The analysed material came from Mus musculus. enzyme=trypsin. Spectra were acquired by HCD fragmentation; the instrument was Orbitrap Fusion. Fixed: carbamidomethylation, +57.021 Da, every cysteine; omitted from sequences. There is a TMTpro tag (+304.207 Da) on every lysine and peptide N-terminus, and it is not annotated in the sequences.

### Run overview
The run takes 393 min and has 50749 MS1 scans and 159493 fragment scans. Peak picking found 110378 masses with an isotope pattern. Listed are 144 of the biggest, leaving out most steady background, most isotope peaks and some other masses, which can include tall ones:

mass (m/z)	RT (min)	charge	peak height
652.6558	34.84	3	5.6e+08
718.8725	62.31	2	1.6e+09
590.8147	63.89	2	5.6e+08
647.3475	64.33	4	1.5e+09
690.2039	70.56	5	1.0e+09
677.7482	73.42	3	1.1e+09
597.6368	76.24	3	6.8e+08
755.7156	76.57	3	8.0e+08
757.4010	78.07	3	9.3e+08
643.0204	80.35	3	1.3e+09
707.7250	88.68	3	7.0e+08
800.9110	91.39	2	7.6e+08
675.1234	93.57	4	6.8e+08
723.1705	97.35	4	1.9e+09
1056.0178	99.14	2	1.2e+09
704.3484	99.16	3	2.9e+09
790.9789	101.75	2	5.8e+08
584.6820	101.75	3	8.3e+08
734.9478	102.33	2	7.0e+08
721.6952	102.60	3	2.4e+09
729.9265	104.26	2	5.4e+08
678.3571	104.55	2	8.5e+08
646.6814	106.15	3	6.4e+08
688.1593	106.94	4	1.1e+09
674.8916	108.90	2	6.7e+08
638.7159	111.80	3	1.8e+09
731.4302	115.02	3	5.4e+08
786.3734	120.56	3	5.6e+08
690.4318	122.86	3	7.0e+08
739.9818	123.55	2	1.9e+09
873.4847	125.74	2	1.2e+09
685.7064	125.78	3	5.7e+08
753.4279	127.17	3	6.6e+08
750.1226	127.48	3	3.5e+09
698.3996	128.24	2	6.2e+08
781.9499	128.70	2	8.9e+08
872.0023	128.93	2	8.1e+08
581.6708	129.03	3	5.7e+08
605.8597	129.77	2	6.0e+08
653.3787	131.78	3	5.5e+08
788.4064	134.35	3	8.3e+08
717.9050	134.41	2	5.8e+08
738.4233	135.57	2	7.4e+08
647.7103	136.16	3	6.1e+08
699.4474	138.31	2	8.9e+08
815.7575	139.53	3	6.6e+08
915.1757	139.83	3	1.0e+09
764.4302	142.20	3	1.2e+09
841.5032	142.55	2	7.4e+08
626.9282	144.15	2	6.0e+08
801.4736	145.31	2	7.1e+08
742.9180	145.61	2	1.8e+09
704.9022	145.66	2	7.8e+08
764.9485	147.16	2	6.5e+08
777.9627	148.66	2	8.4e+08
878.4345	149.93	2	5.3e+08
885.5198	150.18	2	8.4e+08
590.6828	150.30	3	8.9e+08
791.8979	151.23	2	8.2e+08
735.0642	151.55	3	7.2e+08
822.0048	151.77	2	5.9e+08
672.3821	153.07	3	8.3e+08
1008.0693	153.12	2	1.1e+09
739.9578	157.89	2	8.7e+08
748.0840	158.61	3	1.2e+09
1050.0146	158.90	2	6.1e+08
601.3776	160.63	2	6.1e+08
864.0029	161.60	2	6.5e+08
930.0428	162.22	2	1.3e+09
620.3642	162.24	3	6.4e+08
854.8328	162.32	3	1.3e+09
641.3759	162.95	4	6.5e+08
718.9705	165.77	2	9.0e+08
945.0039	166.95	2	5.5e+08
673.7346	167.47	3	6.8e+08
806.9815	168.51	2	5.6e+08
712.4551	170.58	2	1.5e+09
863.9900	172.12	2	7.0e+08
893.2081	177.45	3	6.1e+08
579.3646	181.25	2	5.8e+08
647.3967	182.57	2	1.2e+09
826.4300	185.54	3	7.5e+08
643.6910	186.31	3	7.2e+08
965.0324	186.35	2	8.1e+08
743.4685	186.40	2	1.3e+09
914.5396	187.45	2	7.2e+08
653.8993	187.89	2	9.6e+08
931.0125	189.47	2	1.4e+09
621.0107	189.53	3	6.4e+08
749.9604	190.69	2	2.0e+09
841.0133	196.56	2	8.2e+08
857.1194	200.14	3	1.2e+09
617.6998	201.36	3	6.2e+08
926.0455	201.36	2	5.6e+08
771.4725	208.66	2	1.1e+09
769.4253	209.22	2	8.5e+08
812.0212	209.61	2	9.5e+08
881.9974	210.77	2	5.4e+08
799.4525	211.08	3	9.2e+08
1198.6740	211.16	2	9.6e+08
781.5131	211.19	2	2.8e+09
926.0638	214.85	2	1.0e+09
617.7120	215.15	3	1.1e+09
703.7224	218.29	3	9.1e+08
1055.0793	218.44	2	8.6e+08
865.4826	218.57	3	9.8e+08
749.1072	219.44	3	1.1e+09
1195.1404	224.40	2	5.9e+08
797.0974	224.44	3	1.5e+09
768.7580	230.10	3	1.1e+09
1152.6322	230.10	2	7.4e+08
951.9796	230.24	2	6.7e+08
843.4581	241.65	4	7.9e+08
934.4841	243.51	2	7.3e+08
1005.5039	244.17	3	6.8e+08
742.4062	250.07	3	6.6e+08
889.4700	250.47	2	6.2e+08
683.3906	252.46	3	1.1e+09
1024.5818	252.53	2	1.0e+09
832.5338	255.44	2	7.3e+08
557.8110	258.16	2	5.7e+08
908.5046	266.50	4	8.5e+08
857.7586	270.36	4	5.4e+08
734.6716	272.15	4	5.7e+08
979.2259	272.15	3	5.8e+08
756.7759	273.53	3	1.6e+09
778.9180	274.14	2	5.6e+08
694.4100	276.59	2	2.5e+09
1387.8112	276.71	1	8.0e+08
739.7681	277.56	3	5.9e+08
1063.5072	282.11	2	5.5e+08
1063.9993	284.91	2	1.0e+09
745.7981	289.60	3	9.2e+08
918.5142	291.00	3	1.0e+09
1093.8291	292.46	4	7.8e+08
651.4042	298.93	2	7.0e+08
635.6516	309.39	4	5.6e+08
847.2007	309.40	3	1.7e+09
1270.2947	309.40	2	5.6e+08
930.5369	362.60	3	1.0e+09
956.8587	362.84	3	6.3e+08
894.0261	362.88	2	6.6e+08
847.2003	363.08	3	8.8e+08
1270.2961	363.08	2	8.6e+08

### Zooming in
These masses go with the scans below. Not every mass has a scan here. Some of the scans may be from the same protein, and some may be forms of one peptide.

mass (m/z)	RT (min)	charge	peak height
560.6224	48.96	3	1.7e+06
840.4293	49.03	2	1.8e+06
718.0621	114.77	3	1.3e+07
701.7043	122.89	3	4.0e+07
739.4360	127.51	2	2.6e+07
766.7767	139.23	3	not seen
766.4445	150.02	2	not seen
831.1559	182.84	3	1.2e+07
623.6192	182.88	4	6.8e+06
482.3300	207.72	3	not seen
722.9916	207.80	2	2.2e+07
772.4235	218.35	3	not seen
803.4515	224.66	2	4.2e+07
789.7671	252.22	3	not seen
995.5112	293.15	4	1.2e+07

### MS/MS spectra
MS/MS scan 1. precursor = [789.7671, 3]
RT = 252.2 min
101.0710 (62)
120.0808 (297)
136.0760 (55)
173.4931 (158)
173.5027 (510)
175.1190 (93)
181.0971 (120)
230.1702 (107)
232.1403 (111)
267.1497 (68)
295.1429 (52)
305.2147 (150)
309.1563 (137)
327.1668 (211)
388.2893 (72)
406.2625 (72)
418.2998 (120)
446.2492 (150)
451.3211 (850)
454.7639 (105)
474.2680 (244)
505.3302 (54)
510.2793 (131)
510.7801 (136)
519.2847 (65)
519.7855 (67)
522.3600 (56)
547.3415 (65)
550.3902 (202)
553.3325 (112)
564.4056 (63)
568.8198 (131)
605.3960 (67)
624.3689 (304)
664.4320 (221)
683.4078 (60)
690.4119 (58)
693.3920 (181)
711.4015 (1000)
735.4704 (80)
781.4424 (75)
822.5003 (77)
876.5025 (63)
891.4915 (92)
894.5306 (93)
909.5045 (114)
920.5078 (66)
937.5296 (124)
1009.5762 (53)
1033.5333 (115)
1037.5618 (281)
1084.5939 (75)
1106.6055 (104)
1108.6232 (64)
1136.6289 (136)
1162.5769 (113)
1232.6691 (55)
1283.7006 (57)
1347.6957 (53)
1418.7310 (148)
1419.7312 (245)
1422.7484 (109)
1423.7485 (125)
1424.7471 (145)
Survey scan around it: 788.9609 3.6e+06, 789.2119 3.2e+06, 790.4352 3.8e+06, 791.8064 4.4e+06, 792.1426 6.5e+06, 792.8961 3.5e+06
Best hit: TFASPTQVFFDSANVK (firm)
Source protein: ATP synthase F(1) complex subunit delta, mitochondrial (Atp5f1d, Q9D3D9)
Fragment assignments: 101.0710 -> Imm-Q, 120.0808 -> Imm-F, 267.1497 -> int. FF-CO, 295.1429 -> int. FF, 305.2147 -> tag ion, 309.1563 -> int. PTQ-H2O, 327.1668 -> int. PTQ, 406.2625 -> b1+, 451.3211 -> y1+, 550.3902 -> y2+, 553.3325 -> b2+, 624.3689 -> b3+, 664.4320 -> y3+, 683.4078 -> a4+, 693.3920 -> b4-H2O+, 711.4015 -> b4+, 735.4704 -> y4+, 822.5003 -> y5+, 891.4915 -> b6-H2O+, 909.5045 -> b6+, 920.5078 -> y6-NH3+, 937.5296 -> y6+, 1037.5618 -> b7+, 1084.5939 -> y7+, 1136.6289 -> b8+, 1283.7006 -> b9+

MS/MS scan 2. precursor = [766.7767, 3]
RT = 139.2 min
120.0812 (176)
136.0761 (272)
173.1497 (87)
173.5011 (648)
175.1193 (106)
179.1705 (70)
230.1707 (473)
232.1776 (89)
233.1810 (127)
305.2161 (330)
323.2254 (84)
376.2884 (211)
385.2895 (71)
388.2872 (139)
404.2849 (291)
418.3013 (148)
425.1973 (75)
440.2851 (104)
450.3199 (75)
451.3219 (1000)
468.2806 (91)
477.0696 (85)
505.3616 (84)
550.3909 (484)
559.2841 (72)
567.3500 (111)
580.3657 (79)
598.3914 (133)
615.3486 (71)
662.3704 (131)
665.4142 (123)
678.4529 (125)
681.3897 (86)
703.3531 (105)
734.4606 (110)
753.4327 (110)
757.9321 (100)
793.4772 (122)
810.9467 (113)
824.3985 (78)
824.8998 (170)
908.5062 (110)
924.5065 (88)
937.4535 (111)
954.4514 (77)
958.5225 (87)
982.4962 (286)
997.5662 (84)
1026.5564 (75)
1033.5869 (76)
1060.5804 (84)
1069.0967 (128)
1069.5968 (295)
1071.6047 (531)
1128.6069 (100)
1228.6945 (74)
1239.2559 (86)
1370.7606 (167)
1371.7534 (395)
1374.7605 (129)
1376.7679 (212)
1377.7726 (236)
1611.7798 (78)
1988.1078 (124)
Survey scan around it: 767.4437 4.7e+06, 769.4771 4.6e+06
Best hit: unidentified

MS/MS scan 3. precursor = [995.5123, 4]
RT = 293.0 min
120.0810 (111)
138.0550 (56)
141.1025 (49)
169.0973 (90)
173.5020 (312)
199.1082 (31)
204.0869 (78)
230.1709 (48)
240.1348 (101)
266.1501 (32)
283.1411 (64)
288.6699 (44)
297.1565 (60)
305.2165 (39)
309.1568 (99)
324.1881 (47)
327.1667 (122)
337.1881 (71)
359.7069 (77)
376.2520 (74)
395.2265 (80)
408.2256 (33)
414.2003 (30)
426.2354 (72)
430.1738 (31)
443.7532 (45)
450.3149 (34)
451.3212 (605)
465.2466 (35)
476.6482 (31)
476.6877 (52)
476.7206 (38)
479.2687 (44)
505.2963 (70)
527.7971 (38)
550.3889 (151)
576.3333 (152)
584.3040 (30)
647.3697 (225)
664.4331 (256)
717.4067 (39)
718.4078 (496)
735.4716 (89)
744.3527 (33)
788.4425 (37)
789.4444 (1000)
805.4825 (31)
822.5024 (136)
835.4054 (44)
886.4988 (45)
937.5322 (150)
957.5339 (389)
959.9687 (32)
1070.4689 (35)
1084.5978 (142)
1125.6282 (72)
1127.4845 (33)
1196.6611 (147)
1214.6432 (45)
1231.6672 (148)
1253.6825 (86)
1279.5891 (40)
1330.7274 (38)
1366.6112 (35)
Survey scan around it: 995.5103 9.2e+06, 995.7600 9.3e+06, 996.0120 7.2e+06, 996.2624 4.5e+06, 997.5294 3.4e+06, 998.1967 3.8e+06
Against scan 1, this peptide measures about 1611.74 Da heavier. Recurring here: that scan's y1+, y2+, y3+, y4+, y5+, y6+ and y7+.
Best hit: AEAAAAPAPAAGPGQM(ox)SFTFASPTQVFFDSANVK (tentative); alternatively AEAAAAPAPAAGP(ox)GQMSFTFASPTQVFFDSANVK (tentative)
Same sequence; the site is what is uncertain.
Source protein: ATP synthase F(1) complex subunit delta, mitochondrial (Atp5f1d, Q9D3D9)
Fragment assignments (first sequence): 120.0810 -> Imm-F, 141.1025 -> int. AP-CO, 169.0973 -> int. AP, 199.1082 -> int. PT, 240.1348 -> int. AAP, 266.1501 -> int. PAP, 283.1411 -> int. PGQ, 297.1565 -> int. PAAG, 305.2165 -> tag ion, 309.1568 -> int. PTQ-H2O, 327.1667 -> int. PTQ, 337.1881 -> int. APAP, 376.2520 -> b1+, 408.2256 -> int. PAPAA, 414.2003 -> int. SPTQ, 426.2354 -> int. PTQV, 430.1738 -> int. PGQM(ox), 451.3212 -> y1+, 465.2466 -> int. PAPAAG, 505.2963 -> b2+, 550.3889 -> y2+, 576.3333 -> b3+, 647.3697 -> b4+, 664.4331 -> y3+, 718.4078 -> b5+, 735.4716 -> y4+, 789.4444 -> b6+, 805.4825 -> y5-NH3+, 822.5024 -> y5+, 886.4988 -> b7+, 937.5322 -> y6+, 957.5339 -> b8+, 1084.5978 -> y7+, 1125.6282 -> b10+, 1196.6611 -> b11+, 1214.6432 -> y8-NH3+, 1231.6672 -> y8+, 1253.6825 -> b12+, 1330.7274 -> y9+

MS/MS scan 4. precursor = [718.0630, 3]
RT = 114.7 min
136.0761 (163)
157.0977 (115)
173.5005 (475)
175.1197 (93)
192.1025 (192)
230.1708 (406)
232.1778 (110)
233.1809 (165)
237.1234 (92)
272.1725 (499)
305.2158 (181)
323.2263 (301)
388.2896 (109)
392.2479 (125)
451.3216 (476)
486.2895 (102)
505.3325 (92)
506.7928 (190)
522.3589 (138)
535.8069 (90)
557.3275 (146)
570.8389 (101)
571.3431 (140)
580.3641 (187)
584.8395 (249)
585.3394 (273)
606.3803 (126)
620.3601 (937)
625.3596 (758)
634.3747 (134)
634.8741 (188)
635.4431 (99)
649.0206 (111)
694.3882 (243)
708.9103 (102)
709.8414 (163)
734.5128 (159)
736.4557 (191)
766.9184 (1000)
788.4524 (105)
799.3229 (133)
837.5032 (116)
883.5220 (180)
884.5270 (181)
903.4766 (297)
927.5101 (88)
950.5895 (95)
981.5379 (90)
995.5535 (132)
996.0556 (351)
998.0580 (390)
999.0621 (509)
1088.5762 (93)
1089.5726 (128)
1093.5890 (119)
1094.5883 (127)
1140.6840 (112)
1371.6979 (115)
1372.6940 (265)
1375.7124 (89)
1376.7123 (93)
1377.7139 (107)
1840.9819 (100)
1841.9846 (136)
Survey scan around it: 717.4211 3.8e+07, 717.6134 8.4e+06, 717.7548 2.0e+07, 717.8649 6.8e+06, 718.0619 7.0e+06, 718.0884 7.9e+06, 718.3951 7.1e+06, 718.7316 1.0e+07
Best hit: SLDPADERDDVLAK (firm)
Source protein: Transcriptional repressor p66-beta (Gatad2b, Q8VHR5)
Fragment assignments: 305.2158 -> tag ion, 392.2479 -> b1+, 451.3216 -> y1+, 505.3325 -> b2+, 522.3589 -> y2+, 620.3601 -> b3+, 625.3596 -> y8++, 635.4431 -> y3+, 709.8414 -> b10++, 734.5128 -> y4+, 766.9184 -> y11++, 788.4524 -> b5+, 903.4766 -> b6+

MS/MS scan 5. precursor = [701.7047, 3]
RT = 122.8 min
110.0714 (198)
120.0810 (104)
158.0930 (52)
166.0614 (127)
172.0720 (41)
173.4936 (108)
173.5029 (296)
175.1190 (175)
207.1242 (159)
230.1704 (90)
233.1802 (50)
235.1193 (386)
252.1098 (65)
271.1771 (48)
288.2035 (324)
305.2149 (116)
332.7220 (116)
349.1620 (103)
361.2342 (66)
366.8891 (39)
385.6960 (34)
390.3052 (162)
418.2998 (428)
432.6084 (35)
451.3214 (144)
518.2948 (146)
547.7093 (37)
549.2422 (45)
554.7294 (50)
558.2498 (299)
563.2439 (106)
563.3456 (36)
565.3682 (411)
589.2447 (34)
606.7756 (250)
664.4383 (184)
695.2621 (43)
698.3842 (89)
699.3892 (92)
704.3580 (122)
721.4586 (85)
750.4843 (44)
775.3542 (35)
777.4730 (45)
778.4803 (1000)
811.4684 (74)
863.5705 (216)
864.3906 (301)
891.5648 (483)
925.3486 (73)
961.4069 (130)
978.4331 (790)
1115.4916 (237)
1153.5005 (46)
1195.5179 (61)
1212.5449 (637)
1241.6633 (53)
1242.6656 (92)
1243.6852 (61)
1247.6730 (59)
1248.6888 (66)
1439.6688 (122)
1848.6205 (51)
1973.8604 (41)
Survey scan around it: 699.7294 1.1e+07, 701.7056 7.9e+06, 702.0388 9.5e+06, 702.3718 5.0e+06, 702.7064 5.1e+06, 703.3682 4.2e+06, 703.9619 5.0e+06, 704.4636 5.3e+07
Best hit: IFVGGIPHNCGETELR (firm)
Source protein: DAZ-associated protein 1 (Dazap1, Q9JII5)
Fragment assignments: 110.0714 -> Imm-H, 120.0810 -> Imm-F, 158.0930 -> y1-NH3+, 175.1190 -> y1+, 207.1242 -> int. PH-CO, 235.1193 -> int. PH, 252.1098 -> int. HN, 271.1771 -> y2-NH3+, 288.2035 -> y2+, 305.2149 -> tag ion, 349.1620 -> int. PHN, 390.3052 -> a1+, 418.2998 -> b1+, 518.2948 -> y4+, 549.2422 -> y9-H2O++, 558.2498 -> y9++, 563.3456 -> b8++, 565.3682 -> b2+, 606.7756 -> y10++, 664.4383 -> b3+, 695.2621 -> int. PHNCGE, 704.3580 -> y6+, 721.4586 -> b4+, 750.4843 -> a5+, 778.4803 -> b5+, 863.5705 -> a6+, 864.3906 -> y7+, 891.5648 -> b6+, 961.4069 -> y8-NH3+, 978.4331 -> y8+, 1115.4916 -> y9+, 1195.5179 -> y10-NH3+, 1212.5449 -> y10+, 1439.6688 -> y13+

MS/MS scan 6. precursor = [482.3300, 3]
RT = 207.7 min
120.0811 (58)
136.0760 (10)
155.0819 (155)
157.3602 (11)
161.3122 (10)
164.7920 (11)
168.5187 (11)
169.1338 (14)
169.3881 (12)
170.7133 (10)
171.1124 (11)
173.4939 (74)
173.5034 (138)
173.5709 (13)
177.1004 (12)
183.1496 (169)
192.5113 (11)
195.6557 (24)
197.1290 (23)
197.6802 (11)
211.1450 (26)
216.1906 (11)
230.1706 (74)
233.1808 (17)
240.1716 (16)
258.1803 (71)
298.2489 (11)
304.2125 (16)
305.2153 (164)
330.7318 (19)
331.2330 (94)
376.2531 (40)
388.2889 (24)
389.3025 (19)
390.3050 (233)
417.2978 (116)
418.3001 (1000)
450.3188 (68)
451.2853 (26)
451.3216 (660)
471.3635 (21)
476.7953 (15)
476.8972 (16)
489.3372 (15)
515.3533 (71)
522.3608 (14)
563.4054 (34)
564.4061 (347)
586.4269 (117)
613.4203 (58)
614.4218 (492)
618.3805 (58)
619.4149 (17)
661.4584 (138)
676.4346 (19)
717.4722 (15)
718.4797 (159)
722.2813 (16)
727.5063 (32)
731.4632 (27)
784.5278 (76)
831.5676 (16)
Best hit: IPVIGPLK (firm)
Source protein: Lysosomal phospholipase A and acyltransferase (Pla2g15, Q8VEB4)
Fragment assignments: 155.0819 -> int. GP, 169.1338 -> int. PV-CO, 171.1124 -> int. IG, 183.1496 -> int. PL-CO, 197.1290 -> int. PV, 211.1450 -> int. PL, 305.2153 -> tag ion, 331.2330 -> y3++, 390.3050 -> a1+, 418.3001 -> b1+, 451.3216 -> y1+, 515.3533 -> b2+, 564.4061 -> y2+, 586.4269 -> a3+, 614.4218 -> b3+, 661.4584 -> y3+, 718.4797 -> y4+, 727.5063 -> b4+, 784.5278 -> b5+, 831.5676 -> y5+

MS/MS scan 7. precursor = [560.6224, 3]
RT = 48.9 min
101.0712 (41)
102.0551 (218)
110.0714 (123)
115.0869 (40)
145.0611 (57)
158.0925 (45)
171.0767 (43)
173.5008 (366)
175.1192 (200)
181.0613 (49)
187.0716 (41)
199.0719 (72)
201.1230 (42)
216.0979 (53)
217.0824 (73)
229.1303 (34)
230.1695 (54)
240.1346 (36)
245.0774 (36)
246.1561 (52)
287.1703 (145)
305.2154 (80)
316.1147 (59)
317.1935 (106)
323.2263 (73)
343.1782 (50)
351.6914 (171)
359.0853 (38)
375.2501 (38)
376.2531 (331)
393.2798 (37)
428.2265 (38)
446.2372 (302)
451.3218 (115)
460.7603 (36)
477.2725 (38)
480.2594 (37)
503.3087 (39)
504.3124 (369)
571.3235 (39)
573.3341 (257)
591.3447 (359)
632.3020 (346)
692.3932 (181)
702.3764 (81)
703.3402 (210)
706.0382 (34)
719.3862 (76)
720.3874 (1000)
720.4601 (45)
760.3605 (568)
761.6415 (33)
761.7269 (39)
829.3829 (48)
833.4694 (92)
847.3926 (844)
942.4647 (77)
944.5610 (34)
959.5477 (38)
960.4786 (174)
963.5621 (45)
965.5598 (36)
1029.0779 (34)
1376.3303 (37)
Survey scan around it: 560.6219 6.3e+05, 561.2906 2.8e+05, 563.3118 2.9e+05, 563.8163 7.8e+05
Best hit: AQSELSGAADEAAR (firm)
Source protein: ATP synthase F(1) complex subunit delta, mitochondrial (Atp5f1d, Q9D3D9)
Fragment assignments: 101.0712 -> Imm-Q, 102.0551 -> Imm-E, 145.0611 -> int. SG, 158.0925 -> y1-NH3+, 175.1192 -> y1+, 187.0716 -> int. AD, 199.0719 -> int. SE-H2O, 201.1230 -> int. LS, 216.0979 -> int. QS, 217.0824 -> int. SE, 229.1303 -> y2-NH3+, 245.0774 -> int. DE, 246.1561 -> y2+, 305.2154 -> tag ion, 316.1147 -> int. ADE, 317.1935 -> y3+, 376.2531 -> b1+, 428.2265 -> y4-H2O+, 446.2372 -> y4+, 504.3124 -> b2+, 573.3341 -> b3-H2O+, 591.3447 -> b3+, 632.3020 -> y6+, 692.3932 -> a4+, 702.3764 -> b4-H2O+, 703.3402 -> y7+, 720.3874 -> b4+, 760.3605 -> y8+, 829.3829 -> y9-H2O+, 833.4694 -> b5+, 847.3926 -> y9+, 942.4647 -> y10-H2O+, 960.4786 -> y10+

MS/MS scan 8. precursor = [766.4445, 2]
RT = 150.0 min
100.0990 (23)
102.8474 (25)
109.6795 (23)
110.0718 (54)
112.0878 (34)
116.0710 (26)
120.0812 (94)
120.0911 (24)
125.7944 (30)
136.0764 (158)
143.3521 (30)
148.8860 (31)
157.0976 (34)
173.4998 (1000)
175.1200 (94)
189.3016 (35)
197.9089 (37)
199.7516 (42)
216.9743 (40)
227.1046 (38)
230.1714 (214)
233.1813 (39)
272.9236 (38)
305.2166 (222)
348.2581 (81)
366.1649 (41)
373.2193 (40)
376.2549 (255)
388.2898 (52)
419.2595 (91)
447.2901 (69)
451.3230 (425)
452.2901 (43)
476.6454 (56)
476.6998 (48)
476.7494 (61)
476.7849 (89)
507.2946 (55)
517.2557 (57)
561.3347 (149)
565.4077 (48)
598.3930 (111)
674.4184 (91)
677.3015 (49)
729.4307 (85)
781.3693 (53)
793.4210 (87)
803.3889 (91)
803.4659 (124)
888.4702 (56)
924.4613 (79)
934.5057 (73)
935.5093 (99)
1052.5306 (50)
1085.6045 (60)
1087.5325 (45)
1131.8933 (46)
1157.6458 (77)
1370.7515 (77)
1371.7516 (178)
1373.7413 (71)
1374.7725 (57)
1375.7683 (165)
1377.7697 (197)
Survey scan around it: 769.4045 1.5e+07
Best hit: AANLEMFK (firm)
Source protein: Transcriptional repressor p66-beta (Gatad2b, Q8VHR5)
Fragment assignments: 120.0812 -> Imm-F, 305.2166 -> tag ion, 348.2581 -> a1+, 376.2549 -> b1+, 447.2901 -> b2+, 451.3230 -> y1+, 561.3347 -> b3+, 598.3930 -> y2+, 674.4184 -> b4+, 729.4307 -> y3+, 803.4659 -> b5+, 934.5057 -> b6+, 1085.6045 -> y6+

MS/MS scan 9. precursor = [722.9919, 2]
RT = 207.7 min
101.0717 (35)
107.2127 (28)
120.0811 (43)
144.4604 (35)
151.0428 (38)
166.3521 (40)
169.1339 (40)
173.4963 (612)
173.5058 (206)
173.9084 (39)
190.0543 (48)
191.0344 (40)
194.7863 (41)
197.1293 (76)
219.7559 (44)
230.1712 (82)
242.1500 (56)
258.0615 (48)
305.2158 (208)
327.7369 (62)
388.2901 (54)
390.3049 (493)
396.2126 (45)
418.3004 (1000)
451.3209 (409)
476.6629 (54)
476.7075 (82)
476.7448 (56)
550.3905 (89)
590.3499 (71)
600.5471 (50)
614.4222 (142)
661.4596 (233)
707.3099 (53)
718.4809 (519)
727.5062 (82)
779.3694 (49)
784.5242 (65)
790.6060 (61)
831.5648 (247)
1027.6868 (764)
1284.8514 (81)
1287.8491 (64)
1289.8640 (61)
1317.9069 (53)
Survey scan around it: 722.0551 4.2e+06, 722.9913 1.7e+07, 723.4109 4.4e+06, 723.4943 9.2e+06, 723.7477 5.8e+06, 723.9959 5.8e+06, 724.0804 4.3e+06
The same neutral mass as scan 6, in a different charge state and at about the same time. The peaks in common include that scan's b1+, b3+, b4+, b5+, y1+, y3+, y4+ and y5+.
Best hit: IPVIGPLK (firm)
Source protein: Lysosomal phospholipase A and acyltransferase (Pla2g15, Q8VEB4)
Fragment assignments: 169.1339 -> int. PV-CO, 197.1293 -> int. PV, 305.2158 -> tag ion, 390.3049 -> a1+, 418.3004 -> b1+, 451.3209 -> y1+, 614.4222 -> b3+, 661.4596 -> y3+, 718.4809 -> y4+, 727.5062 -> b4+, 784.5242 -> b5+, 831.5648 -> y5+, 1027.6868 -> y7+

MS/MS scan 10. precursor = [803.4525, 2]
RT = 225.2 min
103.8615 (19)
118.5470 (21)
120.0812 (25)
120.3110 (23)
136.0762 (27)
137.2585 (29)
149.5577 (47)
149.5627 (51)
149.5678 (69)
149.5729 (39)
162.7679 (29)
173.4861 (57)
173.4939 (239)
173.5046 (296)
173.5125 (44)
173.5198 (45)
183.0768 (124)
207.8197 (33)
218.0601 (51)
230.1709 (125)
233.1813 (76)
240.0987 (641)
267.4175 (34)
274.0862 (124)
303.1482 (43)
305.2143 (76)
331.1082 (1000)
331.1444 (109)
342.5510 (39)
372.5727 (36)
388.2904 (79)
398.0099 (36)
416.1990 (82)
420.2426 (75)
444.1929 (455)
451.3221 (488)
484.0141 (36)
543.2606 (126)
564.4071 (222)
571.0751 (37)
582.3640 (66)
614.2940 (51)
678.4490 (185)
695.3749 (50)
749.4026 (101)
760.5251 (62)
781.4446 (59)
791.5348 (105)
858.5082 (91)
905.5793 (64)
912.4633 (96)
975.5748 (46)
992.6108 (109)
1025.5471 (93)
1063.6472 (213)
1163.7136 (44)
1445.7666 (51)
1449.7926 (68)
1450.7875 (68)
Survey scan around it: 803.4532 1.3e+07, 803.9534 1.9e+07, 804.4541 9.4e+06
Best hit: no confident match

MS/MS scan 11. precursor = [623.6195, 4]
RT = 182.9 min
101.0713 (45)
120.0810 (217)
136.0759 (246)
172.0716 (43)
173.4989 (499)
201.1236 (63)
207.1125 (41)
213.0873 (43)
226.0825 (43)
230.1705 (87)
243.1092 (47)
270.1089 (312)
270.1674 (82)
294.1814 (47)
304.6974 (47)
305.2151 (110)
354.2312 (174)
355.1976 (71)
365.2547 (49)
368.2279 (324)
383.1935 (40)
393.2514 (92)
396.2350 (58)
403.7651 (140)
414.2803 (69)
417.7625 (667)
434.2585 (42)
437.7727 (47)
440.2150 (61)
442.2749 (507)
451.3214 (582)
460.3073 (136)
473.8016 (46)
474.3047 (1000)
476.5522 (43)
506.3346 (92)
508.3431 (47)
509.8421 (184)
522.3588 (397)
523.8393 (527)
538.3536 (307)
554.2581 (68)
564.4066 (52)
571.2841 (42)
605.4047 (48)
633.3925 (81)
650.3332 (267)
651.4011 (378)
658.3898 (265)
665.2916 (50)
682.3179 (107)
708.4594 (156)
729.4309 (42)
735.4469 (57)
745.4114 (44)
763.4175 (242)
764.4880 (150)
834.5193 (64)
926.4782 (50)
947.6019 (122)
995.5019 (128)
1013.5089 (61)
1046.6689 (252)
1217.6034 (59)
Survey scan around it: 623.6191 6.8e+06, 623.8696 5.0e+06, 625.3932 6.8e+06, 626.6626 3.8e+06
Best hit: HPPVVLVPGDLGNQLEAK (firm)
Source protein: Lysosomal phospholipase A and acyltransferase (Pla2g15, Q8VEB4)
Fragment assignments: 101.0713 -> Imm-Q, 172.0716 -> int. GN, 243.1092 -> int. NQ, 270.1089 -> int. PGD, 270.1674 -> b2++, 294.1814 -> int. PPV, 305.2151 -> tag ion, 368.2279 -> b4++, 383.1935 -> int. PGDL, 393.2514 -> int. PPVV, 414.2803 -> a1+, 417.7625 -> b5++, 437.7727 -> y5-H2O++, 440.2150 -> int. PGDLG, 442.2749 -> b1+, 451.3214 -> y1+, 474.3047 -> b6++, 506.3346 -> int. PPVVL, 522.3588 -> y2+, 523.8393 -> b7++, 554.2581 -> int. PGDLGN, 605.4047 -> int. PPVVLV, 633.3925 -> y3-H2O+, 651.4011 -> y3+, 658.3898 -> b10++, 735.4469 -> b4+, 764.4880 -> y4+, 834.5193 -> b5+, 947.6019 -> b6+, 1046.6689 -> b7+

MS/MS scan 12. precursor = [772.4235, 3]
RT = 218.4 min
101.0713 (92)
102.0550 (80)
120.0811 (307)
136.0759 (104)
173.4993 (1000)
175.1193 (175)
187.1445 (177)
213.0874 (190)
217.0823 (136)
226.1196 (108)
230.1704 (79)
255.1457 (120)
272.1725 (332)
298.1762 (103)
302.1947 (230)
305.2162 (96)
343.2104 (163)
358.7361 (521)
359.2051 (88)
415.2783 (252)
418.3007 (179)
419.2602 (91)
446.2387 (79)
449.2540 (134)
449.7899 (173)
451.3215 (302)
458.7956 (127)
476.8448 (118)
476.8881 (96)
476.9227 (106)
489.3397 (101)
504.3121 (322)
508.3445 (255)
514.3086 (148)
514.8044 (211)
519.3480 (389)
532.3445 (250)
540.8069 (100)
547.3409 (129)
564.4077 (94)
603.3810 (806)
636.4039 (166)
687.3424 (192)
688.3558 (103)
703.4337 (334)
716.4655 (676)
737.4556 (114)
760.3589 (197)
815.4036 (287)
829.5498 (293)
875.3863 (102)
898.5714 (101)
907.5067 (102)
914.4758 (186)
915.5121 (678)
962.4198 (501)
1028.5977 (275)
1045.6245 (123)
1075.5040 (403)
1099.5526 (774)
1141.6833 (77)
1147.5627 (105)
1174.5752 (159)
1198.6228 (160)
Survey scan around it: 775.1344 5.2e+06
Best hit: LTPSPDIIVLSDNEASSPR (good)
Source protein: Transcriptional repressor p66-beta (Gatad2b, Q8VHR5)
Fragment assignments: 102.0550 -> Imm-E, 175.1193 -> y1+, 255.1457 -> y2-NH3+, 272.1725 -> y2+, 305.2162 -> tag ion, 359.2051 -> y3+, 418.3007 -> b1+, 446.2387 -> y4+, 519.3480 -> b2+, 703.4337 -> b4+, 760.3589 -> y7+, 875.3863 -> y8+, 915.5121 -> b6+, 962.4198 -> y9+, 1028.5977 -> b7+, 1075.5040 -> y10+, 1141.6833 -> b8+, 1174.5752 -> y11+
Probably mixed in: AQVLLSEAVGQVQSQEAPR, charge 3, m/z 772.10; its peaks: 343.2104 -> y3+, 504.3121 -> b2+, 603.3810 -> b3+, 687.3424 -> y6+, 716.4655 -> b4+, 815.4036 -> y7+, 829.5498 -> b5+, 914.4758 -> y8+, 1045.6245 -> b7+, 1099.5526 -> y10+, 1198.6228 -> y11+

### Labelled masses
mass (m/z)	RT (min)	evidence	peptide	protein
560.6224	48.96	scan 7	AQSELSGAADEAAR	Atp5f1d
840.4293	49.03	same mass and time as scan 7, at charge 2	AQSELSGAADEAAR	Atp5f1d
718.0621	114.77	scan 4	SLDPADERDDVLAK	Gatad2b
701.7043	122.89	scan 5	IFVGGIPHNCGETELR	Dazap1
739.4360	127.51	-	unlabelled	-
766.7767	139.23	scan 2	unlabelled	-
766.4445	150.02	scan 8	AANLEMFK	Gatad2b
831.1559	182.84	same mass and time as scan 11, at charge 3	HPPVVLVPGDLGNQLEAK	Pla2g15
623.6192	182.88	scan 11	HPPVVLVPGDLGNQLEAK	Pla2g15
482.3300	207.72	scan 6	IPVIGPLK	Pla2g15
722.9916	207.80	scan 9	IPVIGPLK	Pla2g15
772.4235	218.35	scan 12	LTPSPDIIVLSDNEASSPR	Gatad2b
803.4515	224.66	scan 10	unlabelled	-
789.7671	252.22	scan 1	TFASPTQVFFDSANVK	Atp5f1d
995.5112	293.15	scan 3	AEAAAAPAPAAGPGQM(ox)SFTFASPTQVFFDSANVK (site uncertain)	Atp5f1d

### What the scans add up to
- Scans 1, 3 and 7: 3 peptides of ATP synthase F(1) complex subunit delta, mitochondrial (Atp5f1d, Q9D3D9). These scans cover residues 23-56 and 137-150 of its 168 residues.
- Scans 4, 8 and 12: 3 peptides of Transcriptional repressor p66-beta (Gatad2b, Q8VHR5). These scans cover residues 17-30, 120-138 and 149-156 of its 594 residues.
- Scans 6, 9 and 11: 2 peptides of Lysosomal phospholipase A and acyltransferase (Pla2g15, Q8VEB4). These scans cover residues 37-54 and 248-255 of its 412 residues.